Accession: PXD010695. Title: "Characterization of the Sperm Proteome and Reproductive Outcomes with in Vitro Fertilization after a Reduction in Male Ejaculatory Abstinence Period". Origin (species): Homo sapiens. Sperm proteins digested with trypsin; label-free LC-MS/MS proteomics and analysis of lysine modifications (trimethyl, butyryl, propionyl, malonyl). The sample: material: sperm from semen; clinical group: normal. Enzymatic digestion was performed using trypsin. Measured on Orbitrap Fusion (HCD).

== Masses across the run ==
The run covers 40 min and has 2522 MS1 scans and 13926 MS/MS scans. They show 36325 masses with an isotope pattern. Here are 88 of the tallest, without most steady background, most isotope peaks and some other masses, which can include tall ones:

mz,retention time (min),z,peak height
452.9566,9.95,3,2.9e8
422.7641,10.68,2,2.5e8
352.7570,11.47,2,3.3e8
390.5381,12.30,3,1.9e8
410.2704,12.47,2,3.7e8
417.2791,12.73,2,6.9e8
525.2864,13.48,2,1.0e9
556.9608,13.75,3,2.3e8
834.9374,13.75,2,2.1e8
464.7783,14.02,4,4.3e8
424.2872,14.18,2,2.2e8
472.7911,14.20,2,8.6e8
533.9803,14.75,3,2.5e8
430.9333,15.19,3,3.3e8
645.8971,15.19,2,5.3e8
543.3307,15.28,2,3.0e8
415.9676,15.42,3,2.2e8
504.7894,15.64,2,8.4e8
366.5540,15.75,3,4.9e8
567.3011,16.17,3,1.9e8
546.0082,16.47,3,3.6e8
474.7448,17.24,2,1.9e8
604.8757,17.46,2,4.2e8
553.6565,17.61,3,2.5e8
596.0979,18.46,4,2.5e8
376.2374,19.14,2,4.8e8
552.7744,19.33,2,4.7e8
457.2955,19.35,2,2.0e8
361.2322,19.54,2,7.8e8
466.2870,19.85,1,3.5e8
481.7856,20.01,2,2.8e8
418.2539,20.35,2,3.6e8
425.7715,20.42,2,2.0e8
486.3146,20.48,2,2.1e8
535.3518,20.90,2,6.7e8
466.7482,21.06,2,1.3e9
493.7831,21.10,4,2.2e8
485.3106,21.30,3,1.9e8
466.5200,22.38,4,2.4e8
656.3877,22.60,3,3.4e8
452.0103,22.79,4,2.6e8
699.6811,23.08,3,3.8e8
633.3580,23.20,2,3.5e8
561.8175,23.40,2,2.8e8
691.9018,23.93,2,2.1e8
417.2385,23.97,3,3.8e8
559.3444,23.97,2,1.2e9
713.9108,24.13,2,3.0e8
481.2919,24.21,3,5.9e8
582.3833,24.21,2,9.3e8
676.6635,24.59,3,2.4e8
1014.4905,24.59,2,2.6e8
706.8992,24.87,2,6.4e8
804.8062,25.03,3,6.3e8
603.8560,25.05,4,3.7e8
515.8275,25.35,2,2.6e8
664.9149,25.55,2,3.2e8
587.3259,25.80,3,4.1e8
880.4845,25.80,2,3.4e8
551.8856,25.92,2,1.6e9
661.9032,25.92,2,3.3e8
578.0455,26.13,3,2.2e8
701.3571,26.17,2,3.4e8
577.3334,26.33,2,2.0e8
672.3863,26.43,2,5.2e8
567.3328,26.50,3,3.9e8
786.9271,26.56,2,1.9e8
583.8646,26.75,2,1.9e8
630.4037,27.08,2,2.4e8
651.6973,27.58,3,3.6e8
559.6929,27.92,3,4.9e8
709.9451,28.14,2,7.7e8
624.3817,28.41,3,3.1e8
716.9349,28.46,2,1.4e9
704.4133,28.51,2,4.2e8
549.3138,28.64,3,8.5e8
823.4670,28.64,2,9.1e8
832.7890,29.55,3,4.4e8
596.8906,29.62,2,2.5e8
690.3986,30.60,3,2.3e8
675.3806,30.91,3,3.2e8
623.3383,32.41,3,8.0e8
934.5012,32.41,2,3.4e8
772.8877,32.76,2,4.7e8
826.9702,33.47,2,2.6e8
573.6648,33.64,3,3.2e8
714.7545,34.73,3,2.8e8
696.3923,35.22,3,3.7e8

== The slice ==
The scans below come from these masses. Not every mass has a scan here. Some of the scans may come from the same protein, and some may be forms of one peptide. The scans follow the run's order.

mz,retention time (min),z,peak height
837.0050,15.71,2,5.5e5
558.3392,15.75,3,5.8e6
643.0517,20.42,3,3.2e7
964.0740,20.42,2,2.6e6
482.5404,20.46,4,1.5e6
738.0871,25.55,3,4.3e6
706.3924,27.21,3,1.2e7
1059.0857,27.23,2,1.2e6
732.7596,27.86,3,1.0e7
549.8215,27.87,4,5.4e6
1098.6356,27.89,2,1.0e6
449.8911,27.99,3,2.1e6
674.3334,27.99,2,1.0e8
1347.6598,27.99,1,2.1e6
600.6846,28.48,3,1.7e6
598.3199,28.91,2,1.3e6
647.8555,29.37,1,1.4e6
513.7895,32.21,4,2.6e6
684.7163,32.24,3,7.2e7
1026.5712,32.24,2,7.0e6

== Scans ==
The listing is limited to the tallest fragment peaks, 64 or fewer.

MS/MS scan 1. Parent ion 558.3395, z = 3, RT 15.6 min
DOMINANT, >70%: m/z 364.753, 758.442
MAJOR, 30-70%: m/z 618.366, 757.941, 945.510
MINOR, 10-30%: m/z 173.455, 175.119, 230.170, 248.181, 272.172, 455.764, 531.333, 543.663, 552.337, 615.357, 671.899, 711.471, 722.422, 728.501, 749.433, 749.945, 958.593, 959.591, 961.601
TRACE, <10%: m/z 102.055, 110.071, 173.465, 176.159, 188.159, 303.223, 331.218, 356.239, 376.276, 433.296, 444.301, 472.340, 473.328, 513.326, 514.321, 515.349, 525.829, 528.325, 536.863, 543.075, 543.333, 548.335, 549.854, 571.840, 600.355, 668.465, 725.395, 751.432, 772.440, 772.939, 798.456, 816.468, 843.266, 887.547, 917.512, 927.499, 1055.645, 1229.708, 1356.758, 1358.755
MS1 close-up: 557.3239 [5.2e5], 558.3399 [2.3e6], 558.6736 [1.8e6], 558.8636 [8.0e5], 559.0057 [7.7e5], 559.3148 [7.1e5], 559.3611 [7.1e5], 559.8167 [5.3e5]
Match: [TMT6plex]-TLSSPTEPVK[TMT6plex]R [0.99]
Protein: Proteasome subunit beta type-10 (PSMB10, P40306)
Assigned peaks: 175.119 y1; 728.501 y4; 364.753 y4++; 958.593 y6; 1055.645 y7; 528.325 y7++; 571.840 y8++; 1229.708 y9; 615.357 y9++; 671.899 y10++; 331.218 b1; 444.301 b2; 531.333 b3; 618.366 b4; 816.468 b6; 945.510 b7; 749.945 b10++; 515.349 y2-NH3; 711.471 y4-NH3; 356.239 y4-NH3++; 513.326 b3-H2O; 600.355 b4-H2O; 798.456 b6-H2O; 927.499 b7-H2O; 303.223 a1; 917.512 a7; 552.337 prec-H2O+++; 102.055 imm E; 230.170 whole tag; 959.591 y6 M+1

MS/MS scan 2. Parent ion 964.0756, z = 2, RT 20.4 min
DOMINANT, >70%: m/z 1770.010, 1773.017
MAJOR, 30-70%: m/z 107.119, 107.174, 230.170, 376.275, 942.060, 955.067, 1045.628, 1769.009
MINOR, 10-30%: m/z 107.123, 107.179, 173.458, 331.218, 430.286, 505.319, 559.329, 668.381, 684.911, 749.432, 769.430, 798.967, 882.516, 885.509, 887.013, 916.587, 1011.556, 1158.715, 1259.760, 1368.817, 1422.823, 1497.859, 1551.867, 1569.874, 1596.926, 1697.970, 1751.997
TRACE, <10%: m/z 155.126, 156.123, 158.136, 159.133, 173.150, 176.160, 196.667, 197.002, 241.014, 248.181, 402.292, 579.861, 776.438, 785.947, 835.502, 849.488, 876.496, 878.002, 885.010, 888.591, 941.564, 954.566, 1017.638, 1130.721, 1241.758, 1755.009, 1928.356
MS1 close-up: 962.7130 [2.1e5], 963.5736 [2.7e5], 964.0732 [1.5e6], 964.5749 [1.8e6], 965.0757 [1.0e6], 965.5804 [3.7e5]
Match: [TMT6plex]-TVEK[TMT6plex]ELTYEK[TMT6plex] [0.99]
Protein: Serpin B6 (SERPINB6, P35237)
Assigned peaks: 376.275 y1; 505.319 y2; 668.381 y3; 769.430 y4; 882.516 y5; 1011.556 y6; 1368.817 y7; 684.911 y7++; 1497.859 y8; 749.432 y8++; 1596.926 y9; 798.967 y9++; 331.218 b1; 430.286 b2; 559.329 b3; 916.587 b4; 1045.628 b5; 1158.715 b6; 579.861 b6++; 1259.760 b7; 1422.823 b8; 1551.867 b9; 776.438 b9++; 1241.758 b7-H2O; 402.292 a2; 888.591 a4; 1017.638 a5; 1130.721 a6; 955.067 prec-H2O++; 230.170 whole tag

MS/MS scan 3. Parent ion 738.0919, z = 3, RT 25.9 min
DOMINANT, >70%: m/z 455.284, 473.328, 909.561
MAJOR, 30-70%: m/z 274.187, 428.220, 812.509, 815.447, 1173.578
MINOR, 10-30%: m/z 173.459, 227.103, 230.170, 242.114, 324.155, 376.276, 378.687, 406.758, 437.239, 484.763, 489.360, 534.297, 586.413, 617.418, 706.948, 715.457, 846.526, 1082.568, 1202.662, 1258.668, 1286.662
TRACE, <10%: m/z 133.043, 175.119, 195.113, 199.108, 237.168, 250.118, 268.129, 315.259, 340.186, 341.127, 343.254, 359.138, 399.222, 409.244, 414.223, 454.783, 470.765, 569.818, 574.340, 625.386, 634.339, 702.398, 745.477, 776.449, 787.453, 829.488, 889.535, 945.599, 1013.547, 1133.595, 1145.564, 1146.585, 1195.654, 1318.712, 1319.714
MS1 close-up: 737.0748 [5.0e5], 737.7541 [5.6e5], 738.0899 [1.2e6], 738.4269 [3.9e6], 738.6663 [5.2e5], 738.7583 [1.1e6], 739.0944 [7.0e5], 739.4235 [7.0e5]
Match: [TMT6plex]-M[Oxidation]QHNVLVAEVTQQLK[TMT6plex] [0.99]
Protein: Cullin-3 (CUL3, Q13618)
Assigned peaks: 376.276 y1; 489.360 y2; 617.418 y3; 745.477 y4; 846.526 y5; 945.599 y6; 378.687 b4++; 428.220 b5++; 484.763 b6++; 534.297 b7++; 569.818 b8++; 634.339 b9++; 230.170 whole tag

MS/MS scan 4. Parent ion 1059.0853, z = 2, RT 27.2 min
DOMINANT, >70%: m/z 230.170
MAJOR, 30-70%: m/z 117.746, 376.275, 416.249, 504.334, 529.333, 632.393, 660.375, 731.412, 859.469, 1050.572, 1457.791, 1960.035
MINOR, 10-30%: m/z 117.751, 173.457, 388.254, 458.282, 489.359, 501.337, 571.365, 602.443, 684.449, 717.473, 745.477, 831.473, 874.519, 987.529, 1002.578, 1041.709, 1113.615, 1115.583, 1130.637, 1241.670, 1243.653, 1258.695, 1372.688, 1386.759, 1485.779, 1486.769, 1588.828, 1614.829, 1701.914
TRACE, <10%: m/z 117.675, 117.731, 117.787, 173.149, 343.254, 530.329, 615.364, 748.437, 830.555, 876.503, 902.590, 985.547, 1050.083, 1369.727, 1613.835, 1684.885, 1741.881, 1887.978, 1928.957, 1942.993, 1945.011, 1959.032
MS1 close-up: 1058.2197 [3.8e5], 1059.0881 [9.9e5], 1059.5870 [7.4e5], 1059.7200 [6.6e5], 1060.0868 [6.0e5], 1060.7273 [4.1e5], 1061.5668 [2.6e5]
Match: [TMT6plex]-WLMAQQQQELQQK[TMT6plex] [0.99]
Protein: Coiled-coil domain-containing protein 200 (CCDC200, A0A1B0GVQ3)
Assigned peaks: 376.275 y1; 504.334 y2; 632.393 y3; 745.477 y4; 874.519 y5; 1002.578 y6; 1130.637 y7; 1258.695 y8; 1386.759 y9; 1457.791 y10; 1588.828 y11; 1701.914 y12; 416.249 b1; 529.333 b2; 660.375 b3; 731.412 b4; 859.469 b5; 987.529 b6; 1115.583 b7; 1243.653 b8; 1372.688 b9; 1485.779 b10; 1613.835 b11; 1741.881 b12; 615.364 y3-NH3; 985.547 y6-NH3; 1113.615 y7-NH3; 1241.670 y8-NH3; 1369.727 y9-NH3; 1684.885 y12-NH3; 388.254 a1; 501.337 a2; 831.473 a5; 1050.083 prec-H2O++; 1050.572 prec-NH3++; 230.170 whole tag; 1614.829 b11 M+1

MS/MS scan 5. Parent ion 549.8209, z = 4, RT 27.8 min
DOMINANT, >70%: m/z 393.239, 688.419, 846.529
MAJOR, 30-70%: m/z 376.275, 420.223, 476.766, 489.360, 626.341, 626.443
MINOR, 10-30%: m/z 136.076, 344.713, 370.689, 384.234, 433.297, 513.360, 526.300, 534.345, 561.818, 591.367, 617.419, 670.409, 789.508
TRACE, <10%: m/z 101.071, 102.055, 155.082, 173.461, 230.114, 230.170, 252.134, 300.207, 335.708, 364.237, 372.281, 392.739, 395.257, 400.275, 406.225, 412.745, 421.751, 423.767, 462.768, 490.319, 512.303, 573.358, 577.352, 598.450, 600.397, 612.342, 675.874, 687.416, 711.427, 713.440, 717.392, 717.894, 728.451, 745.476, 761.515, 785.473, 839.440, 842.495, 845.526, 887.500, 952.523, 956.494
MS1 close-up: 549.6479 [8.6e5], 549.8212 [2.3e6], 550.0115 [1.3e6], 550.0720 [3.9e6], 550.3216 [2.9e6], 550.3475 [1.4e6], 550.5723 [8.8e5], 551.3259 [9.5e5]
Against scan 3, this peptide measures about 16.00 Da lighter. Shared peaks include that scan's y1, y2, y3, y4 and y5. Moved by the same mass, divided by the ion's charge: scan 3's b4++ to 370.689, b5++ to 420.223, b6++ to 476.766, b7++ to 526.300, b8++ to 561.818.
Match: [TMT6plex]-MQHNVLVAEVTQQLK[TMT6plex] [0.99]
Protein: Cullin-3 (CUL3, Q13618)
Assigned peaks: 376.275 y1; 489.360 y2; 617.419 y3; 745.476 y4; 846.529 y5; 423.767 y5++; 370.689 b4++; 839.440 b5; 420.223 b5++; 952.523 b6; 476.766 b6++; 526.300 b7++; 561.818 b8++; 626.341 b9++; 675.874 b10++; 600.397 y3-NH3; 728.451 y4-NH3; 670.409 y10-H2O++; 717.392 b11-H2O++; 230.114 int TQ; 101.071 imm Q; 102.055 imm E; 230.170 whole tag; 717.894 b11-H2O++ M+1

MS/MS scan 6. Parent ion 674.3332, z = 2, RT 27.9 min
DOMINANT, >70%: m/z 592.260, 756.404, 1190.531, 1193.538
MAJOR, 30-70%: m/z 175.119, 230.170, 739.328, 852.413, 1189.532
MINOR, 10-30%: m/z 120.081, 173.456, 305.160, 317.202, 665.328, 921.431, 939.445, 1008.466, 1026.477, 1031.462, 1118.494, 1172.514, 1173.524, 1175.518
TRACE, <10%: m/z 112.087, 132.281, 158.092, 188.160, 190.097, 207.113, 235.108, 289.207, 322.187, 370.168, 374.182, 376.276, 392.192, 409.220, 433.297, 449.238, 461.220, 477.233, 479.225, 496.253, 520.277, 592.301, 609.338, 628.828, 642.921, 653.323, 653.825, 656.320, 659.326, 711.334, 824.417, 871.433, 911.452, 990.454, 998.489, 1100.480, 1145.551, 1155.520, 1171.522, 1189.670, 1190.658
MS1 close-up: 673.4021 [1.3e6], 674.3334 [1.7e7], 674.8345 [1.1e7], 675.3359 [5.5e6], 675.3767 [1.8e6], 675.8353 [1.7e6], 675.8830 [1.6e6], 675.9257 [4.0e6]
Match: [TMT6plex]-SC[Carbamidomethyl]DFLSSFR [0.99]
Protein: Serpin B6 (SERPINB6, P35237)
Assigned peaks: 175.119 y1; 322.187 y2; 409.220 y3; 496.253 y4; 609.338 y5; 756.404 y6; 871.433 y7; 1031.462 y8; 317.202 b1; 477.233 b2; 592.260 b3; 739.328 b4; 852.413 b5; 939.445 b6; 1026.477 b7; 158.092 y1-NH3; 305.160 y2-NH3; 392.192 y3-NH3; 479.225 y4-NH3; 921.431 b6-H2O; 1008.466 b7-H2O; 289.207 a1; 449.238 a2; 711.334 a4; 824.417 a5; 911.452 a6; 998.489 a7; 665.328 prec-H2O++; 207.113 int SF-CO; 235.108 int SF; 112.087 imm R-NH3; 120.081 imm F; 230.170 whole tag

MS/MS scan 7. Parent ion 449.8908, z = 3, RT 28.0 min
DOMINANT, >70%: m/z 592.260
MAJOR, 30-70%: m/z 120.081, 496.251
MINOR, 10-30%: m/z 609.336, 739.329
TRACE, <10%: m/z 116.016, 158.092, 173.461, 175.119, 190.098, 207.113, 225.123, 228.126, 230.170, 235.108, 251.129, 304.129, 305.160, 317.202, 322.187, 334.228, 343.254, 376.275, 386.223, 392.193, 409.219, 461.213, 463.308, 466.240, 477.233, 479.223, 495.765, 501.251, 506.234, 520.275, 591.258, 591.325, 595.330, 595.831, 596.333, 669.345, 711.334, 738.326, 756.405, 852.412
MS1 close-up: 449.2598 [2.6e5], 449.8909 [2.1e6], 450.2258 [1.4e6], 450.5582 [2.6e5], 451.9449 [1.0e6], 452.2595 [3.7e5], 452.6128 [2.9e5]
Same neutral mass as scan 6, at another charge and at about the same time. Shared peaks include that scan's b4, b5, y1, y2, y3, y4, y5 and y6.
Match: [TMT6plex]-SC[Carbamidomethyl]DFLSSFR [0.99]
Protein: Serpin B6 (SERPINB6, P35237)
Assigned peaks: 175.119 y1; 322.187 y2; 409.219 y3; 496.251 y4; 609.336 y5; 756.405 y6; 317.202 b1; 477.233 b2; 592.260 b3; 739.329 b4; 852.412 b5; 158.092 y1-NH3; 305.160 y2-NH3; 392.193 y3-NH3; 479.223 y4-NH3; 591.325 y5-H2O; 711.334 a4; 207.113 int SF-CO; 235.108 int SF; 120.081 imm F; 230.170 whole tag

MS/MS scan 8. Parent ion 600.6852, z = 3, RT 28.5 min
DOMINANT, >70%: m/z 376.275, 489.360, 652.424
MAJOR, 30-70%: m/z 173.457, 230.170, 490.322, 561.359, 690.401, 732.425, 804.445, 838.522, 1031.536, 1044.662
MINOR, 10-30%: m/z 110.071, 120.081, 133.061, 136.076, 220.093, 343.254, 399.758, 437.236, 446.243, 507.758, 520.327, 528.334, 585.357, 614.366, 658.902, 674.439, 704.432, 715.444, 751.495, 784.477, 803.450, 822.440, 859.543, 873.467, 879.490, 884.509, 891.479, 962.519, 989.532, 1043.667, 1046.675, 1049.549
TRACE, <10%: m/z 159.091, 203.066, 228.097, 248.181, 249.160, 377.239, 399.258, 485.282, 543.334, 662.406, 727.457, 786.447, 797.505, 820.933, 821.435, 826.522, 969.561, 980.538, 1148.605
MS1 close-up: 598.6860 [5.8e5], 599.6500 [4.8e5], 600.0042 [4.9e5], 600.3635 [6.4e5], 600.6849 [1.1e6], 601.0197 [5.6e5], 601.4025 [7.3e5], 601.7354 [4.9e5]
Match: [TMT6plex]-FLAENSASVYIK[TMT6plex] [0.99]
Protein: Cullin-3 (CUL3, Q13618)
Assigned peaks: 376.275 y1; 489.360 y2; 652.424 y3; 751.495 y4; 838.522 y5; 377.239 b1; 490.322 b2; 561.359 b3; 690.401 b4; 804.445 b5; 891.479 b6; 962.519 b7; 1049.549 b8; 1148.605 b9; 873.467 b6-H2O; 1031.536 b8-H2O; 662.406 a4; 120.081 imm F; 136.076 imm Y; 230.170 whole tag

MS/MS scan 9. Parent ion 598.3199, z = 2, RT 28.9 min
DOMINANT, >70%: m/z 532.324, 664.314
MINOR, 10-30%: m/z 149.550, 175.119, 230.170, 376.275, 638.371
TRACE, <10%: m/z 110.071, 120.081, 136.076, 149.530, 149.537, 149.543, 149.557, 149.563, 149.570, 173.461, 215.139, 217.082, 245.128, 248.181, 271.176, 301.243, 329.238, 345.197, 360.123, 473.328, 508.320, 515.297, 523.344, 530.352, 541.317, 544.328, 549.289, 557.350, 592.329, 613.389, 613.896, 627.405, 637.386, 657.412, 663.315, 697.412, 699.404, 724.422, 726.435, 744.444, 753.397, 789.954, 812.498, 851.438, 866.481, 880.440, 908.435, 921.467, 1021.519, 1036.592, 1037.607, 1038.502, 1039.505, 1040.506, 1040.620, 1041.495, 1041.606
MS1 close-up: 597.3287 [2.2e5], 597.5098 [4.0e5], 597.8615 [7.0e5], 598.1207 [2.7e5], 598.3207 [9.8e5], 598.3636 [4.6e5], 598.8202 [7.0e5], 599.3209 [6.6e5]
Match: [TMT6plex]-N[Deamidated]GFDPFLR [0.95]
Protein: Cation channel sperm-associated targeting subunit tau (C2CD6, Q53TS8)
Assigned peaks: 175.119 y1; 532.324 y4; 851.438 y7; 345.197 b1; 549.289 b3; 664.314 b4; 908.435 b6; 1021.519 b7; 271.176 y2-NH3; 515.297 y4-NH3; 880.440 a6; 245.128 int PF; 120.081 imm F; 230.170 whole tag

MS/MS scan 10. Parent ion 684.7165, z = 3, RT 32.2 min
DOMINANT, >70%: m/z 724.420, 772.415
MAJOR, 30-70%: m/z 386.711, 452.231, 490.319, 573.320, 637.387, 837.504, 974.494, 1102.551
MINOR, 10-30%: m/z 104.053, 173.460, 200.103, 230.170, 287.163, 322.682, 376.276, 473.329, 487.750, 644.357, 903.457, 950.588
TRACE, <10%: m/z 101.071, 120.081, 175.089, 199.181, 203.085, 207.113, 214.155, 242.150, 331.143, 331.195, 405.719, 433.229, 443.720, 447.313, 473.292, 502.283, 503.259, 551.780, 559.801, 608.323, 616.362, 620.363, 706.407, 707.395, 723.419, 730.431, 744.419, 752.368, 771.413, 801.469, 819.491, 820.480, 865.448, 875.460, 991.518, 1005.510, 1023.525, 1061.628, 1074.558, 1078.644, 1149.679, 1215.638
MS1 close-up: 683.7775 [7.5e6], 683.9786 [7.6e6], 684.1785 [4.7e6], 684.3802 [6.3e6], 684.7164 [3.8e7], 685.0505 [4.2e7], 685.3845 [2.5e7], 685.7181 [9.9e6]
Match: [TMT6plex]-GNTAAQMAQILSFNK[TMT6plex] [0.99]
Protein: Serpin B6 (SERPINB6, P35237)
Assigned peaks: 376.276 y1; 490.319 y2; 637.387 y3; 724.420 y4; 837.504 y5; 950.588 y6; 1078.644 y7; 1149.679 y8; 502.283 b3; 573.320 b4; 644.357 b5; 772.415 b6; 903.457 b7; 974.494 b8; 1102.551 b9; 1215.638 b10; 473.292 y2-NH3; 620.363 y3-NH3; 706.407 y4-H2O; 707.395 y4-NH3; 819.491 y5-H2O; 820.480 y5-NH3; 1061.628 y7-NH3; 616.362 a5; 744.419 a6; 875.460 a7; 1074.558 a9; 175.089 int MA-CO; 200.103 int AQ; 203.085 int MA; 214.155 int QI-CO; 242.150 int QI; 331.143 int AQM; 101.071 imm Q; 104.053 imm M; 120.081 imm F; 230.170 whole tag

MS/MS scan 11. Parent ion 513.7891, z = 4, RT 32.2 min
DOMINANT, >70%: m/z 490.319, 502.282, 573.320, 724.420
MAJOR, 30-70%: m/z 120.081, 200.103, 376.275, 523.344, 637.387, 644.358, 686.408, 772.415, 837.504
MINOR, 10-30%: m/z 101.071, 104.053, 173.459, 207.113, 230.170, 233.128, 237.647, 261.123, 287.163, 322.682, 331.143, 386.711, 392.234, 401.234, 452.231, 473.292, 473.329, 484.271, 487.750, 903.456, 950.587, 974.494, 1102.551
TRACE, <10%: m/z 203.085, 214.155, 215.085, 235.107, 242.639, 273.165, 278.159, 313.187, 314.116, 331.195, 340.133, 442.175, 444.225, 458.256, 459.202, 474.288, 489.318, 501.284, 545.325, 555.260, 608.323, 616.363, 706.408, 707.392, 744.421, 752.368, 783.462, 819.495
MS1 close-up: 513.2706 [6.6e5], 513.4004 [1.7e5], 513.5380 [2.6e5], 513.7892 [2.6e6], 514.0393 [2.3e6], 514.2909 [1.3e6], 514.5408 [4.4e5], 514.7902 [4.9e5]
Same neutral mass as scan 10, at another charge and at about the same time. Recurring here: that scan's b8, b9, y1, y2, y3, y4, y5 and y6.
Match: [TMT6plex]-GNTAAQMAQILSFNK[TMT6plex] [0.99]
Protein: Serpin B6 (SERPINB6, P35237)
Assigned peaks: 376.275 y1; 490.319 y2; 637.387 y3; 724.420 y4; 837.504 y5; 950.587 y6; 401.234 b2; 502.282 b3; 573.320 b4; 644.358 b5; 772.415 b6; 903.456 b7; 974.494 b8; 1102.551 b9; 473.292 y2-NH3; 706.408 y4-H2O; 707.392 y4-NH3; 819.495 y5-H2O; 484.271 b3-H2O; 474.288 a3; 545.325 a4; 616.363 a5; 744.421 a6; 200.103 int AQ; 203.085 int MA; 207.113 int SF-CO; 235.107 int SF; 313.187 int AQI; 331.143 int AQM; 444.225 int MAQI; 459.202 int QMAQ; 101.071 imm Q; 104.053 imm M; 120.081 imm F; 230.170 whole tag

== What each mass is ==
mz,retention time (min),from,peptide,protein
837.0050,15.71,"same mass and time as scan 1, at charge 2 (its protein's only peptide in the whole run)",[TMT6plex]-TLSSPTEPVK[TMT6plex]R,PSMB10 (rests on one peptide)
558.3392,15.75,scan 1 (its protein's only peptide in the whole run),[TMT6plex]-TLSSPTEPVK[TMT6plex]R,PSMB10 (rests on one peptide)
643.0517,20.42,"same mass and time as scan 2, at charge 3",[TMT6plex]-TVEK[TMT6plex]ELTYEK[TMT6plex],SERPINB6
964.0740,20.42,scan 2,[TMT6plex]-TVEK[TMT6plex]ELTYEK[TMT6plex],SERPINB6
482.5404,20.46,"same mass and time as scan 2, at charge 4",[TMT6plex]-TVEK[TMT6plex]ELTYEK[TMT6plex],SERPINB6
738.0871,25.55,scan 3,[TMT6plex]-M[Oxidation]QHNVLVAEVTQQLK[TMT6plex],CUL3
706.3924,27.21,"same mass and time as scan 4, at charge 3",[TMT6plex]-WLMAQQQQELQQK[TMT6plex],CCDC200
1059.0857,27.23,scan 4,[TMT6plex]-WLMAQQQQELQQK[TMT6plex],CCDC200
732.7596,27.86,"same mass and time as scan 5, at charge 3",[TMT6plex]-MQHNVLVAEVTQQLK[TMT6plex],CUL3
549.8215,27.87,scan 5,[TMT6plex]-MQHNVLVAEVTQQLK[TMT6plex],CUL3
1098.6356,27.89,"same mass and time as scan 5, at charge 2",[TMT6plex]-MQHNVLVAEVTQQLK[TMT6plex],CUL3
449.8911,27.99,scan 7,[TMT6plex]-SC[Carbamidomethyl]DFLSSFR,SERPINB6
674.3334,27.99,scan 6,[TMT6plex]-SC[Carbamidomethyl]DFLSSFR,SERPINB6
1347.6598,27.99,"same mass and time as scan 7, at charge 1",[TMT6plex]-SC[Carbamidomethyl]DFLSSFR,SERPINB6
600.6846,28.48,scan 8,[TMT6plex]-FLAENSASVYIK[TMT6plex],CUL3
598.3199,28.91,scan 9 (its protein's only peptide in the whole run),[TMT6plex]-N[Deamidated]GFDPFLR,C2CD6 (rests on one peptide)
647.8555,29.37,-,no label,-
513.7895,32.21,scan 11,[TMT6plex]-GNTAAQMAQILSFNK[TMT6plex],SERPINB6
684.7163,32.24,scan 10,[TMT6plex]-GNTAAQMAQILSFNK[TMT6plex],SERPINB6
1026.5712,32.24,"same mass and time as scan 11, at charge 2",[TMT6plex]-GNTAAQMAQILSFNK[TMT6plex],SERPINB6

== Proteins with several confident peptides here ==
- Scans 2, 6, 7, 10 and 11: 3 peptides of Serpin B6 (SERPINB6, P35237). These scans cover residues 47-61, 99-107 and 243-252 of its 376 residues.
- Scans 3, 5 and 8: 2 peptides of Cullin-3 (CUL3, Q13618). These scans cover residues 224-235 and 717-731 of its 768 residues.